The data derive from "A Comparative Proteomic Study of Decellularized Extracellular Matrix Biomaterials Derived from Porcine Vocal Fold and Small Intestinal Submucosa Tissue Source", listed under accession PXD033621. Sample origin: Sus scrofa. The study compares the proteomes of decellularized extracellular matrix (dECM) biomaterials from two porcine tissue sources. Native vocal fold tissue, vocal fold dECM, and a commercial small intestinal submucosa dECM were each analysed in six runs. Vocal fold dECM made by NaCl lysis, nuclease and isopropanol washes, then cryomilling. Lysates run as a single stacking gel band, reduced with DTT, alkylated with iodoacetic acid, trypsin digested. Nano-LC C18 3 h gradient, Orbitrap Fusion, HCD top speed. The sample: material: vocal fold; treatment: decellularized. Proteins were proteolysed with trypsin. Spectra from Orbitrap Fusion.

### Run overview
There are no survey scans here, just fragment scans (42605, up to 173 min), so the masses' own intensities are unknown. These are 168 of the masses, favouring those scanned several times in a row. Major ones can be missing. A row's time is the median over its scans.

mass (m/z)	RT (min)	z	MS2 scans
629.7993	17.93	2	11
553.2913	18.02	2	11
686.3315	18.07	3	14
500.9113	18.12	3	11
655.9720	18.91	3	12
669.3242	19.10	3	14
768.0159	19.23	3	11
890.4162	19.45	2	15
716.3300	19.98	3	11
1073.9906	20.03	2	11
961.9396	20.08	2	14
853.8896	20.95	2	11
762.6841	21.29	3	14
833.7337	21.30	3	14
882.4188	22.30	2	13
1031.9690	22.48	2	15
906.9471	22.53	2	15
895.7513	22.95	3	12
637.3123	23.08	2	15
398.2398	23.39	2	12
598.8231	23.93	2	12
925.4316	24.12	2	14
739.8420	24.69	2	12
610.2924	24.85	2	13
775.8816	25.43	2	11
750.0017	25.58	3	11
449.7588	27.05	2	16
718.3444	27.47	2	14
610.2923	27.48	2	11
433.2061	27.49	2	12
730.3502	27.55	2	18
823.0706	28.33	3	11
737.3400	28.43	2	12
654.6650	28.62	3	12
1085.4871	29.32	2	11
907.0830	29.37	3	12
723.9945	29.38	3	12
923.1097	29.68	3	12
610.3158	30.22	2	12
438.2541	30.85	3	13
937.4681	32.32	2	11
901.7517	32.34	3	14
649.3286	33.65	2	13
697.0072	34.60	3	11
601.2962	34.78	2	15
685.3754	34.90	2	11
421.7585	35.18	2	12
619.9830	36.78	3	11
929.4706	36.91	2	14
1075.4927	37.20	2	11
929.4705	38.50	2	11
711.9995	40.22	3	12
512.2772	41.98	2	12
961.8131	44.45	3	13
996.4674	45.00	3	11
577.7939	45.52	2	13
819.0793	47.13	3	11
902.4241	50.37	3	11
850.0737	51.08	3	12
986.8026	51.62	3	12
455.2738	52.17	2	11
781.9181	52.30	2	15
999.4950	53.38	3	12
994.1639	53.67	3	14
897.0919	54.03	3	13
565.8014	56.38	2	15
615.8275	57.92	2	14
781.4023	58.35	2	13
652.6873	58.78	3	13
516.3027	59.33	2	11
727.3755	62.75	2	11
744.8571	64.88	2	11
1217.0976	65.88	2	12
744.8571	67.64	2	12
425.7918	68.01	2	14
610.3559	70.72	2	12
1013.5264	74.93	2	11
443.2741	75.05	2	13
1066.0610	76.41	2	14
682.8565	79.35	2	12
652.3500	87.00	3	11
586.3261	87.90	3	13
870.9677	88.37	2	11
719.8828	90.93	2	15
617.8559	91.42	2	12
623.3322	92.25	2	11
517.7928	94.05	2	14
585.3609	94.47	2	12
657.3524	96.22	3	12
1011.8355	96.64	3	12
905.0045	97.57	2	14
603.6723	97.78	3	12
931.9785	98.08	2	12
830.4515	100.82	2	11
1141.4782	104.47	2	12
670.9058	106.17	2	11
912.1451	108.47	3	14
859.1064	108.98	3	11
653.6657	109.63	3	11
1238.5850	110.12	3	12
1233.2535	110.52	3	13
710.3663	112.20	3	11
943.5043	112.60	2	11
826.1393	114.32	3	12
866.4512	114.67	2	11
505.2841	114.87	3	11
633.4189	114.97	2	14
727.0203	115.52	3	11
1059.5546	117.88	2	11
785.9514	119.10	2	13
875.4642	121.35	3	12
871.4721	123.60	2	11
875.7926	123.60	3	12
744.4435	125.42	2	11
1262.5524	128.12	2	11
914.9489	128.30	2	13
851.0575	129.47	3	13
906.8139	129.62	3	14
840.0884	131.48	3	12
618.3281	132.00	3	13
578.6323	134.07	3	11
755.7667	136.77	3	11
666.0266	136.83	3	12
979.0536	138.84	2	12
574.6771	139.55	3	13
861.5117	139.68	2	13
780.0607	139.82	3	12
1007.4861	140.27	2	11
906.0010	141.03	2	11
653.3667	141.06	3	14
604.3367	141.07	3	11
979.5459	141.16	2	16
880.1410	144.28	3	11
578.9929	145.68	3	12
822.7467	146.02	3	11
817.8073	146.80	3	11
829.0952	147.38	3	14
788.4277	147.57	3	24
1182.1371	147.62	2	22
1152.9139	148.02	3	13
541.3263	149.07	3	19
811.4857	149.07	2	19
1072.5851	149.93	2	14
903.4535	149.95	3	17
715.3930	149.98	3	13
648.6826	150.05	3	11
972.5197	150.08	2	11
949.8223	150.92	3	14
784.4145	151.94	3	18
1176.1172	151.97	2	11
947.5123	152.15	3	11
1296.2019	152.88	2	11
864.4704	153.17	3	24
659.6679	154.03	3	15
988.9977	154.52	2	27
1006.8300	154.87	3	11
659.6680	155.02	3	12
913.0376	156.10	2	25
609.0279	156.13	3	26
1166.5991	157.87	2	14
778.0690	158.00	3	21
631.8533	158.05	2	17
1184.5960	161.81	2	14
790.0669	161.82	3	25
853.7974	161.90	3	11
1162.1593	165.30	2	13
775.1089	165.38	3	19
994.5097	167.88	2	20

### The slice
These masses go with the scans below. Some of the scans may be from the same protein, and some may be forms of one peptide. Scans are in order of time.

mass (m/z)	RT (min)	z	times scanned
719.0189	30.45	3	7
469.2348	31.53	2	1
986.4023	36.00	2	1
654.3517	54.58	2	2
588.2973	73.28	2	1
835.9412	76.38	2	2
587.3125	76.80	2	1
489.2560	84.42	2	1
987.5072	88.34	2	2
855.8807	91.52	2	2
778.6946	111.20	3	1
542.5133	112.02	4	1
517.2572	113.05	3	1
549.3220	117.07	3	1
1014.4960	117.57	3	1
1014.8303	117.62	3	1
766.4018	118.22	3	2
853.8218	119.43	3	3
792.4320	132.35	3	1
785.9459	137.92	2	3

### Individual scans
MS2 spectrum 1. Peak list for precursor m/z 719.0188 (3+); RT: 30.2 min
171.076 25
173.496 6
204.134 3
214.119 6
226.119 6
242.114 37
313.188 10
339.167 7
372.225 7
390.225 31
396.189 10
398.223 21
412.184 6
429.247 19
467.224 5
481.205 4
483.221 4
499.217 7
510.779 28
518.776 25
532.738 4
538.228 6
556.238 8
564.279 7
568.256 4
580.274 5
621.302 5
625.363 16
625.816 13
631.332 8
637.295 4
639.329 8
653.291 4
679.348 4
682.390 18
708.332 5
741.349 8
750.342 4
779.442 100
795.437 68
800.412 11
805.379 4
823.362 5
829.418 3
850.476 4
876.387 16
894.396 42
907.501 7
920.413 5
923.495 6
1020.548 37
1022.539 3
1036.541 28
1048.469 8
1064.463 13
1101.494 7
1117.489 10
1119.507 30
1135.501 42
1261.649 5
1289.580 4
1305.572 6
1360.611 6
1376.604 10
Putative peptide: unknown

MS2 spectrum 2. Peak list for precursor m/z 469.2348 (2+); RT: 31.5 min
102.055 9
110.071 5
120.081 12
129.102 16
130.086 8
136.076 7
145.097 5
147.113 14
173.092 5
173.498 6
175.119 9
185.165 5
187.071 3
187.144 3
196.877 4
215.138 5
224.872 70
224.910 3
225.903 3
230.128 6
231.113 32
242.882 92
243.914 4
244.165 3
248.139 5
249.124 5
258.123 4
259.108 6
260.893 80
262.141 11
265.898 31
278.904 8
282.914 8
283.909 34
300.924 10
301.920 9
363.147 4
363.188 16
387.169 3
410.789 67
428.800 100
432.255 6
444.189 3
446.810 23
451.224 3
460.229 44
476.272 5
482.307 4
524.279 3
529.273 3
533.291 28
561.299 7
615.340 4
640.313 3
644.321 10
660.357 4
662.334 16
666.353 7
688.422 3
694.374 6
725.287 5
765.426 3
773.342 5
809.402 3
Putative peptide: QFEGLTDK
Confidence: high
Fragment assignments: E immonium (102.055), F immonium (120.081), y1-H2O (129.102), y1-NH3 (130.086), y1 (147.113), y4-NH3^2 (230.128), a2 (248.139), b2-H2O (258.123), b2-NH3 (259.108), y2 (262.141), y3 (363.188), b3-H2O (387.169), b4-H2O (444.189), precursor-H2O^2 (460.229), y4 (476.272), y5 (533.291), y6-H2O (644.321), y6 (662.334), b7-H2O (773.342), y7 (809.402)

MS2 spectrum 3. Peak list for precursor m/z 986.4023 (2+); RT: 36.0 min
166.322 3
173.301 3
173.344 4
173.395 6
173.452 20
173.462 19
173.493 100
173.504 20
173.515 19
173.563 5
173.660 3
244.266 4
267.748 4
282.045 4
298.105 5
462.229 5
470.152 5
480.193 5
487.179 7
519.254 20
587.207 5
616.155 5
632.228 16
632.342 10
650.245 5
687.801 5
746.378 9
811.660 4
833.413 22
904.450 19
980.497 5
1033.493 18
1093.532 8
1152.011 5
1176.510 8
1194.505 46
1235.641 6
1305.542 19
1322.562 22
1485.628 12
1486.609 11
Putative peptide: EDAGNYQC[+58.0055]EASNLGNSNK
Confidence: high
Fragment assignments: b3-H2O (298.105), y4 (462.229), b5-NH3 (470.152), b5 (487.179), y5 (519.254), b6-H2O (632.228), y6 (632.342), b6 (650.245), y7 (746.378), y8 (833.413), y9 (904.450), y10 (1033.493), y11-H2O (1176.510), y11 (1194.505), y12-NH3 (1305.542), y12 (1322.562), y13 (1485.628)

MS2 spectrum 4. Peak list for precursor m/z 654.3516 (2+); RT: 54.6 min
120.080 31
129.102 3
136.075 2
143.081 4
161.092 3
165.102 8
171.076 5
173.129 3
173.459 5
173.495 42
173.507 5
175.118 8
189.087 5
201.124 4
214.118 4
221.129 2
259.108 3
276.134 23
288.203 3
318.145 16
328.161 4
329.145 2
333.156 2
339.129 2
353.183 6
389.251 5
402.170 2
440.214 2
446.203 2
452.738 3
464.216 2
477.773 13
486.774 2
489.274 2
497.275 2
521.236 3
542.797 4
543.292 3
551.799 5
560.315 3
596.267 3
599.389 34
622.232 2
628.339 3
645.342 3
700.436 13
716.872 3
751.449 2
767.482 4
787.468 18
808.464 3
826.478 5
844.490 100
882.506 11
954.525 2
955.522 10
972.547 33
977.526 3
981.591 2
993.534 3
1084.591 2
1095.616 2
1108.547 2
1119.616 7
Putative peptide: STFQGSTPLTIR
Confidence: high
Fragment assignments: F immonium (120.080), a2 (161.092), b2-H2O (171.076), y1 (175.118), b2 (189.087), int FQ (276.134), y2 (288.203), b3-H2O (318.145), int FQG (333.156), y3 (389.251), b4-H2O (446.203), b4 (464.216), y9-H2O^2 (477.773), y9^2 (486.774), b5 (521.236), y10-NH3^2 (551.799), y10^2 (560.315), y5 (599.389), precursor-H2O^2 (645.342), y6 (700.436), y7 (787.468), y8-H2O (826.478), y8 (844.490), y9-NH3 (955.522), y9 (972.547), y10 (1119.616)

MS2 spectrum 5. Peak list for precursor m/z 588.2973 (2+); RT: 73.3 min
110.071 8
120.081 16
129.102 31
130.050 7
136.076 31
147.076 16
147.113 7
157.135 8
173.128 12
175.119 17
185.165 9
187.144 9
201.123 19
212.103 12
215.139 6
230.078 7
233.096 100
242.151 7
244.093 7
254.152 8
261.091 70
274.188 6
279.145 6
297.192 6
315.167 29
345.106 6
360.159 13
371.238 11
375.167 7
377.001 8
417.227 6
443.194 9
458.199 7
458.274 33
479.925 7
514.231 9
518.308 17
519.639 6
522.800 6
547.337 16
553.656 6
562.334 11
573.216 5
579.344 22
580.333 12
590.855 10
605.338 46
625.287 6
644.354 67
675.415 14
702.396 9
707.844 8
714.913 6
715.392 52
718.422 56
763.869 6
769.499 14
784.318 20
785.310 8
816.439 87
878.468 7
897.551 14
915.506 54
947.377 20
Putative peptide: C[+58.0055]VVTAWSPVR
Confidence: high
Fragment assignments: int VT-CO (173.128), y1 (175.119), int VT (201.123), a2 (233.096), b2 (261.091), y2 (274.188), b3 (360.159), y3 (371.238), b4-H2O (443.194), y4 (458.274), b5-H2O (514.231), y5 (644.354), y6 (715.392), y7 (816.439), y8 (915.506)

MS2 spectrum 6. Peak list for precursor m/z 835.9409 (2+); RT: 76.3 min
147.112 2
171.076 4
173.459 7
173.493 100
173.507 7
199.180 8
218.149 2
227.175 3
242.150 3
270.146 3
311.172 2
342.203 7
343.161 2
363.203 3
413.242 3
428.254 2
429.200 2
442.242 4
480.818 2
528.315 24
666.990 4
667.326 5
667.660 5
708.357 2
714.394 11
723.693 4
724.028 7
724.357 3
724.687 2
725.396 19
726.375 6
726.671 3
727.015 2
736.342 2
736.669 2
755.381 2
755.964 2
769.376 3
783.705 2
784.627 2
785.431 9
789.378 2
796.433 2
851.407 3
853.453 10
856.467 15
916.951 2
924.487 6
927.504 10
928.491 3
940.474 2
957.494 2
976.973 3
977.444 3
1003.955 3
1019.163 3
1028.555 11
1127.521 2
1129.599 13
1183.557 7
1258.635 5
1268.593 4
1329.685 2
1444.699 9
Putative peptide: LIDAETTAAAWPNVAK
Confidence: high
Fragment assignments: y1 (147.112), a2 (199.180), y2 (218.149), b2 (227.175), int PNV (311.172), b3 (342.203), b4 (413.242), int IDAE (429.200), y5 (528.315), y6 (714.394), b7-H2O (726.375), y7 (785.431), y8 (856.467), y9 (927.504), b10 (957.494), y10 (1028.555), y11 (1129.599), y12 (1258.635), y13 (1329.685), y14 (1444.699)

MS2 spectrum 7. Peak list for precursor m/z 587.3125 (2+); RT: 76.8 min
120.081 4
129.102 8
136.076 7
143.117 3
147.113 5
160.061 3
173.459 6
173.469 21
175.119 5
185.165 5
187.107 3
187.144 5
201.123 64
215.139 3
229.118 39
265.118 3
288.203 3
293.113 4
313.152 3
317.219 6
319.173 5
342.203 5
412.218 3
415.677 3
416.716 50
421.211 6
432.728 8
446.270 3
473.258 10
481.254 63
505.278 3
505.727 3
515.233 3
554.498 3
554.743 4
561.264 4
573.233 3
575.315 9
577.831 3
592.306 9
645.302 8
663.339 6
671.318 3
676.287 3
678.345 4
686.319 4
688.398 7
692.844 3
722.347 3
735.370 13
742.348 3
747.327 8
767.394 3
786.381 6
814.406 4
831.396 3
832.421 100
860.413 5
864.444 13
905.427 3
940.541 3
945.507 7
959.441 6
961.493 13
Putative peptide: DILPGSAVC[+58.0055]LK
Confidence: high
Fragment assignments: y1-H2O (129.102), y1 (147.113), a2 (201.123), b2 (229.118), int PGSA (313.152), b3 (342.203), int PGSAV (412.218), y8^2 (416.716), y3 (421.211), y9^2 (473.258), int PGSAVC[+58.0055] (573.233), y6 (678.345), y7 (735.370), y8-H2O (814.406), y8 (832.421), y9 (945.507)

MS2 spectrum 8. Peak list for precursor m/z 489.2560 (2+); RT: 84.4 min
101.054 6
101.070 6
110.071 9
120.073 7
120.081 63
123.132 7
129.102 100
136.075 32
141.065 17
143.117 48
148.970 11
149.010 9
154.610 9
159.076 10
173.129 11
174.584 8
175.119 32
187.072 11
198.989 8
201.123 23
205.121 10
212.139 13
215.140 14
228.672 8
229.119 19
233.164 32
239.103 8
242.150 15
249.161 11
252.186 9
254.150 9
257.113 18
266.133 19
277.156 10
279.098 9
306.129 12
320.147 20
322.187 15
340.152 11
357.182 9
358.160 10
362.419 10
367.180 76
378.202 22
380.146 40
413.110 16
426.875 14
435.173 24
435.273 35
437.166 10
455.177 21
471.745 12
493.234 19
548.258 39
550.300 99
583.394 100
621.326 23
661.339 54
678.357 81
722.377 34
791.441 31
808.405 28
Putative peptide: ADLQDLFR
Confidence: high
Fragment assignments: Q immonium (101.070), F immonium (120.081), a2 (159.076), y1 (175.119), b2 (187.072), y2 (322.187), y3 (435.273), y4 (550.300), y5 (678.357), y6 (791.441)

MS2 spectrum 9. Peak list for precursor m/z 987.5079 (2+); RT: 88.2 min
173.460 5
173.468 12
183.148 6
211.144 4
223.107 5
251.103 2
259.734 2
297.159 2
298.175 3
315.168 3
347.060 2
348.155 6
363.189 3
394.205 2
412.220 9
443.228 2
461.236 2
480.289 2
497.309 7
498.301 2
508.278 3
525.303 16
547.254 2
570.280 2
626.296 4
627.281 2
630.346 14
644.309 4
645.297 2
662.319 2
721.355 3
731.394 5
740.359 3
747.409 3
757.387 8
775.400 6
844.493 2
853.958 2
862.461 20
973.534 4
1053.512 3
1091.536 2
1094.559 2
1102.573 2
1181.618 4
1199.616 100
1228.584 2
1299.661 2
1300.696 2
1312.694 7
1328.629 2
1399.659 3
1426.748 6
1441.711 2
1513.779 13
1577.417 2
Putative peptide: SYPISNIPEELTPVATDK
Confidence: high
Fragment assignments: int PI-CO (183.148), int PI (211.144), a2 (223.107), b2 (251.103), int ISN-H2O (297.159), int PIS (298.175), int ISN (315.168), b3 (348.155), y3 (363.189), int PISN (412.220), b4-H2O (443.228), b4 (461.236), int PISNI (525.303), int PEELT (570.280), y6 (630.346), b6-H2O (644.309), b6-NH3 (645.297), b6 (662.319), y7 (731.394), a7 (747.409), y14^2 (757.387), b7 (775.400), y8 (844.493), y16-NH3^2 (853.958), y16^2 (862.461), y9 (973.534), y10 (1102.573), y11-H2O (1181.618), y11 (1199.616), y12 (1312.694), y13 (1426.748), b13 (1441.711), y14 (1513.779)

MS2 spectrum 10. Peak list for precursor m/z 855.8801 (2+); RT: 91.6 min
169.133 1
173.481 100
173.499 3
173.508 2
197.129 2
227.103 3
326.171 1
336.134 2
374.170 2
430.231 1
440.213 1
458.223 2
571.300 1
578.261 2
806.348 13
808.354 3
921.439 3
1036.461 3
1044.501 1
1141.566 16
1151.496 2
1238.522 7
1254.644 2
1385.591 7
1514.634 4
Putative peptide: VPEFSDDLTELEC[+58.0055]R
Confidence: high
Fragment assignments: a2 (169.133), b2 (197.129), b3 (326.171), y2 (336.134), int PEF (374.170), y4 (578.261), y13^2 (806.348), y6 (808.354), y7 (921.439), y8 (1036.461), y9 (1151.496), y10 (1238.522), y11 (1385.591), y12 (1514.634)

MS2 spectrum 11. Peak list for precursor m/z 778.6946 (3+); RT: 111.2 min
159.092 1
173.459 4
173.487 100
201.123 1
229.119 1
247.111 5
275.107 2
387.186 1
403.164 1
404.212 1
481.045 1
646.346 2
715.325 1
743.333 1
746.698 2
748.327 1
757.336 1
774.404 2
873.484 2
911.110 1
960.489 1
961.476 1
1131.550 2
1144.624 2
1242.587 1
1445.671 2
Putative peptide: C[+58.0055]IVSEWIGEQGNWQEIQEK
Confidence: fairly high
Fragment assignments: W immonium (159.092), a2 (247.111), b2 (275.107), y3-NH3 (387.186), y3 (404.212), y5 (646.346), y6 (774.404), y7 (960.489), y9 (1131.550), y10-NH3 (1242.587), y12 (1445.671)

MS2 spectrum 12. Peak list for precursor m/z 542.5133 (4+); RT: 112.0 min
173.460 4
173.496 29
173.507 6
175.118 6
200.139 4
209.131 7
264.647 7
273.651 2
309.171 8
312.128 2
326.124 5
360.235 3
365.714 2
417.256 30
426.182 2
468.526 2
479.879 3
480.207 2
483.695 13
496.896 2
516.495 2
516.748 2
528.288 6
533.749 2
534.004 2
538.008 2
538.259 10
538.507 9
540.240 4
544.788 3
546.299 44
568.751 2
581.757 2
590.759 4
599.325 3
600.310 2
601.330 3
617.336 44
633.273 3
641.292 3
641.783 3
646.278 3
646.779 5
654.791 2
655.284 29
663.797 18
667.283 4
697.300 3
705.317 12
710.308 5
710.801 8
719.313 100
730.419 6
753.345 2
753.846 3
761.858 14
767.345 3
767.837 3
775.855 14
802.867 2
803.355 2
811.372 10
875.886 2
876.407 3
Putative peptide: unassigned

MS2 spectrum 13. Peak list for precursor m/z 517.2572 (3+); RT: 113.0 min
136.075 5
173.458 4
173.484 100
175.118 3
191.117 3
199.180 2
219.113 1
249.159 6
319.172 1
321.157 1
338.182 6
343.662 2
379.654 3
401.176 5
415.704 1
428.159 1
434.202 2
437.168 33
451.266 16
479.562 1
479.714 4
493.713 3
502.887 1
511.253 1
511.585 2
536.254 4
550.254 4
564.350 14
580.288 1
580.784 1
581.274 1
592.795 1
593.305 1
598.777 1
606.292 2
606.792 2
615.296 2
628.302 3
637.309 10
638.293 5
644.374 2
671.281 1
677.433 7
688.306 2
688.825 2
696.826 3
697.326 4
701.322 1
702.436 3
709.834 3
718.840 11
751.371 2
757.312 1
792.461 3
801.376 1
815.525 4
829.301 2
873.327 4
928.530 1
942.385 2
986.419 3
Putative peptide: no peptide assigned

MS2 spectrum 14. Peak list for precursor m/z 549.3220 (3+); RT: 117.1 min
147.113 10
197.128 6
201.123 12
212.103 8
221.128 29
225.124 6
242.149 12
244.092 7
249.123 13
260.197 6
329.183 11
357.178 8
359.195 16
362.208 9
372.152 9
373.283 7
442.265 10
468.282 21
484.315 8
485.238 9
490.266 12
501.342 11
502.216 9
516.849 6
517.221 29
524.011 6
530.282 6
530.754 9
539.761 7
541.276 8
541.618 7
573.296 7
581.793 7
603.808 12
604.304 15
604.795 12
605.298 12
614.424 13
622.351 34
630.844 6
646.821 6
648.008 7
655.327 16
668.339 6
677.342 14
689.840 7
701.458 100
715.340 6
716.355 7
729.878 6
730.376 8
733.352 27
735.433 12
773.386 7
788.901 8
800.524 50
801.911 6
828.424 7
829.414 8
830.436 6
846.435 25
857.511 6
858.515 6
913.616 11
Putative peptide: TFIQDQLVSLQILK
Confidence: high
Fragment assignments: y1 (147.113), int SL (201.123), a2 (221.128), int IQ (242.149), int QD (244.092), b2 (249.123), y2 (260.197), int SLQ (329.183), int IQD (357.178), b3 (362.208), int QDQ (372.152), y3 (373.283), int SLQI (442.265), y4-NH3 (484.315), int IQDQ (485.238), b4 (490.266), y4 (501.342), b5 (605.298), y5 (614.424), y6 (701.458), b6-H2O (715.340), b6 (733.352), y7 (800.524), b7-H2O (828.424), b7-NH3 (829.414), b7 (846.435), y8 (913.616)

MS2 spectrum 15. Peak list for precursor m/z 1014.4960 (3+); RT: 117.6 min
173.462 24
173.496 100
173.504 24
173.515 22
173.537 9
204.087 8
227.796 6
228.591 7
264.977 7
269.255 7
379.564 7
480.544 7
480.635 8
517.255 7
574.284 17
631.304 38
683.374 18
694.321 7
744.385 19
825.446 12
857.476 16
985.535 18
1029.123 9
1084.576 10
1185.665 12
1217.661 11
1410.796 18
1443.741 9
Putative peptide: LAAEGAAVAAC[+58.0055]DLDGAAAQETVQLLGGPGSEK
Confidence: fairly high
Fragment assignments: y5 (517.255), y6 (574.284), y7 (631.304), b8 (683.374), y8 (744.385), b10 (825.446), y9 (857.476), y10 (985.535), y12 (1185.665)

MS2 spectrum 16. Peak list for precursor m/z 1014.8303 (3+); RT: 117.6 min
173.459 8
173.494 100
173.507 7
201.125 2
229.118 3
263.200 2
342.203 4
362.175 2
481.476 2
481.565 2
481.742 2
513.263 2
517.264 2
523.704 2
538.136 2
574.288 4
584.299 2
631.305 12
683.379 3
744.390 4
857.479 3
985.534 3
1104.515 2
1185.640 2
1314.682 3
Putative peptide: LAAEGAAVAAC[+58.0055]DLDGAAAQETVQLLGGPGSEK at M+1
Confidence: fairly high
Fragment assignments: b6 (513.263), y5 (517.264), y6 (574.288), b7 (584.299), y7 (631.305), b8 (683.379), y8 (744.390), y9 (857.479), y10 (985.534), y12 (1185.640), y13 (1314.682)

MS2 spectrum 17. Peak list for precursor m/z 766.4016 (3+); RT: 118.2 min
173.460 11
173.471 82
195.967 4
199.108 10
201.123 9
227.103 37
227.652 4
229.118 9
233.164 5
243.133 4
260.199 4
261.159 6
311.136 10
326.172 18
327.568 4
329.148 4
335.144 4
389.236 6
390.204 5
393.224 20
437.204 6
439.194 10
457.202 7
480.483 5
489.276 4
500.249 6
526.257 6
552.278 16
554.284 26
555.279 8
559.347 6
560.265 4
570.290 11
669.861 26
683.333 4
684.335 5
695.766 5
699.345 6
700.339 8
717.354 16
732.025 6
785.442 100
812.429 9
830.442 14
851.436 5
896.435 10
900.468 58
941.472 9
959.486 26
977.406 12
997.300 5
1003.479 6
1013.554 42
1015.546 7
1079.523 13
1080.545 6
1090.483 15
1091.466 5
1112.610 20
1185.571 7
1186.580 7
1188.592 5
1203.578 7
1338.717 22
Putative peptide: EAQQLFLEPEVLDPEAVELK
Confidence: high
Fragment assignments: int EP-CO (199.108), int EV-CO (201.123), int EP (227.103), int EV (229.118), int LF-CO (233.164), int LE (243.133), y2 (260.199), int LF (261.159), b3-H2O (311.136), int PEV (326.172), b3 (329.148), y3 (389.236), int FLE (390.204), y7^2 (393.224), b4-H2O (439.194), b4 (457.202), b5-H2O (552.278), int PEVLD (554.284), y5 (559.347), b5 (570.290), y12^2 (669.861), b6-H2O (699.345), b6 (717.354), y7 (785.442), b7-H2O (812.429), b7 (830.442), y8 (900.468), b8-H2O (941.472), b8 (959.486), y9 (1013.554), y10 (1112.610), b10 (1185.571), b10 13C (1186.580), y12 (1338.717)

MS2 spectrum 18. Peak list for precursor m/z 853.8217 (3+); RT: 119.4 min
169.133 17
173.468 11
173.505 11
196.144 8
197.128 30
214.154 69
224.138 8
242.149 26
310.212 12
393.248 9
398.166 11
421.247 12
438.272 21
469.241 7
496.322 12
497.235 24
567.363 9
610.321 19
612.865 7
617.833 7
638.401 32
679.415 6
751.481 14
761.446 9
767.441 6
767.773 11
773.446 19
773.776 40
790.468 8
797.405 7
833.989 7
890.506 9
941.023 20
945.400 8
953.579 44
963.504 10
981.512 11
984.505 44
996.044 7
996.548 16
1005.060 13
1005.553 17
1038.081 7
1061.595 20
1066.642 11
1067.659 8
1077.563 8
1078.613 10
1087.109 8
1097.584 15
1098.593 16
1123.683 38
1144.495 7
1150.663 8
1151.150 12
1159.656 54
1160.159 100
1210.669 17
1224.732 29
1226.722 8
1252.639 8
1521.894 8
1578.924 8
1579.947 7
Putative peptide: QIPVLQTNSGPSLTGLTTIAAHLVK
Confidence: high
Fragment assignments: int PV-CO (169.133), int PV (197.128), a2 (214.154), b2-H2O (224.138), b2 (242.149), int IPV (310.212), b4-NH3 (421.247), b4 (438.272), y4 (496.322), y5 (567.363), y12^2 (612.865), y6 (638.401), b6 (679.415), y7 (751.481), y15^2 (761.446), y18^2 (890.506), y19^2 (941.023), y9 (953.579), y20-H2O^2 (996.044), y20-NH3^2 (996.548), y20^2 (1005.060), y20^2 13C (1005.553), y21^2 (1061.595), y10 (1066.642), y11 (1123.683), y23-H2O^2 (1150.663), y23-NH3^2 (1151.150), y23^2 (1159.656), y23^2 13C (1160.159), y12 (1224.732), y15 (1521.894), y16 (1578.924)

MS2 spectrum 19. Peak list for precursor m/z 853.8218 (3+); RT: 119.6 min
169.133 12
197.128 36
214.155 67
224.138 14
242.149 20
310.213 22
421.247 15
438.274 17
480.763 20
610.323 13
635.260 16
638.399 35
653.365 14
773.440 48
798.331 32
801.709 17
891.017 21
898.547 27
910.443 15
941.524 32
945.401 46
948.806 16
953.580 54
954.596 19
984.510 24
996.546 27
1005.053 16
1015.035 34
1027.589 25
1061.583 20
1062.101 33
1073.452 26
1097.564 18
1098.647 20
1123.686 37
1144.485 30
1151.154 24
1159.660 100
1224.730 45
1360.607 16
Same precursor as scan 18 and at about the same time. Recurring here: scan 18's b2, b4, y6, y9, y11, y12, y20^2 and y23^2.
Putative peptide: QIPVLQTNSGPSLTGLTTIAAHLVK
Confidence: fairly high
Fragment assignments: int PV-CO (169.133), int PV (197.128), a2 (214.155), b2-H2O (224.138), b2 (242.149), int IPV (310.213), b4-NH3 (421.247), b4 (438.274), y6 (638.399), int PVLQTN (653.365), y23^3 (773.440), y9 (953.580), y20-NH3^2 (996.546), y20^2 (1005.053), y11 (1123.686), y23-NH3^2 (1151.154), y23^2 (1159.660), y12 (1224.730)

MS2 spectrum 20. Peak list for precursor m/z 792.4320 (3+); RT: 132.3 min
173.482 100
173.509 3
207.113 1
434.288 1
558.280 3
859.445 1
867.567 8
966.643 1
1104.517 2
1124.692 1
Putative peptide: VIFVQGGGC[+58.0055]GQFSAVPLNLIGLK
Confidence: low
Fragment assignments: y8^2 (434.288), y8 (867.567), y9 (966.643), b11 (1104.517), y11 (1124.692)

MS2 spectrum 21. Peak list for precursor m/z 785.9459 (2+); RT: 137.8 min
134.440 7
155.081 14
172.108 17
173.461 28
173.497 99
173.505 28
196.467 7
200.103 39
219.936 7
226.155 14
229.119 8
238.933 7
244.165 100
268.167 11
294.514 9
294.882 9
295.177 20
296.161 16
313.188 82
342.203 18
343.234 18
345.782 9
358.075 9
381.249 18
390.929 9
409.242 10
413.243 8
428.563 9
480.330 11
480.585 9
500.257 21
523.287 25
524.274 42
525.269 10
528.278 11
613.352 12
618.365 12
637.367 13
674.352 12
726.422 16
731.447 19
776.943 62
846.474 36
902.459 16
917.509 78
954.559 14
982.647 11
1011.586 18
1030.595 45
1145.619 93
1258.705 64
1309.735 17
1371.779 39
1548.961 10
Putative peptide: QALLDLADLFQVPK
Confidence: high
Fragment assignments: a2 (172.108), b2 (200.103), y2-H2O (226.155), int LD (229.119), y2 (244.165), b3-H2O (295.177), b3-NH3 (296.161), b3 (313.188), int LLD (342.203), y3 (343.234), b4-NH3 (409.242), int ALLD (413.243), b5-H2O (523.287), b5-NH3 (524.274), y5 (618.365), y6 (731.447), precursor-H2O^2 (776.943), y7 (846.474), y8 (917.509), y9 (1030.595), y10 (1145.619), y11 (1258.705), y12 (1371.779)

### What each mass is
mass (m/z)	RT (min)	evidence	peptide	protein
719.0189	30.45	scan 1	unlabelled	-
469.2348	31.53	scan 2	QFEGLTDK	ERLIN2
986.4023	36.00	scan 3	EDAGNYQC[+58.0055]EASNLGNSNK	Ig-like domain-containing protein (A0A8D1TXW9)
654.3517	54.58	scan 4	STFQGSTPLTIR	Ig-like domain-containing protein (A0A5G2QM05)
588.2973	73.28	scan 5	C[+58.0055]VVTAWSPVR	Prostaglandin F2 receptor negative regulator (A0A8D1GPE4)
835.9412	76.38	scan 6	LIDAETTAAAWPNVAK	TKFC
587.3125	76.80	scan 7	DILPGSAVC[+58.0055]LK	Ig-like domain-containing protein (A0A5G2QM05)
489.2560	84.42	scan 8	ADLQDLFR	CPT1B
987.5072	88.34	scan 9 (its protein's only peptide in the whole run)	SYPISNIPEELTPVATDK	Carboxylic ester hydrolase (A0A8D1KNQ8) (rests on one peptide)
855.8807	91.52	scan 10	VPEFSDDLTELEC[+58.0055]R	Prostaglandin F2 receptor negative regulator (A0A8D1GPE4)
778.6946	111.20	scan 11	C[+58.0055]IVSEWIGEQGNWQEIQEK	Prostaglandin F2 receptor negative regulator (A0A8D1GPE4)
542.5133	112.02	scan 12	unlabelled	-
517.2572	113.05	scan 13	unlabelled	-
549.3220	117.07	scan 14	TFIQDQLVSLQILK	Ig-like domain-containing protein (A0A5G2QM05)
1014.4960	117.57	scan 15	LAAEGAAVAAC[+58.0055]DLDGAAAQETVQLLGGPGSEK	(3R)-3-hydroxyacyl-CoA dehydrogenase (A0A4X1UUA4)
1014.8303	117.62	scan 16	LAAEGAAVAAC[+58.0055]DLDGAAAQETVQLLGGPGSEK at M+1	(3R)-3-hydroxyacyl-CoA dehydrogenase (A0A4X1UUA4)
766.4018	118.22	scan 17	EAQQLFLEPEVLDPEAVELK	FEN1
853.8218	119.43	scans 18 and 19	QIPVLQTNSGPSLTGLTTIAAHLVK	Eukaryotic translation elongation factor 1 epsilon 1 (A0A8D1ELH6)
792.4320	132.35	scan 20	VIFVQGGGC[+58.0055]GQFSAVPLNLIGLK (uncertain)	Phosphoserine aminotransferase (A0A480X8D9), if the peptide is right
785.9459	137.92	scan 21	QALLDLADLFQVPK	CPT1B

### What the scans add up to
- Scans 4, 7 and 14: 3 peptides of Ig-like domain-containing protein (A0A5G2QM05). These scans cover residues 175-197 and 400-413 of its 545 residues.
- Scans 5, 10 and 11: 3 peptides of Prostaglandin F2 receptor negative regulator (A0A8D1GPE4). These scans cover residues 247-265, 417-430 and 655-664 of its 879 residues.
- Scans 8 and 21: 2 peptides of Carnitine O-palmitoyltransferase 1, muscle isoform (CPT1B, Q8HY46). These scans cover residues 627-634 and 756-769 of its 772 residues.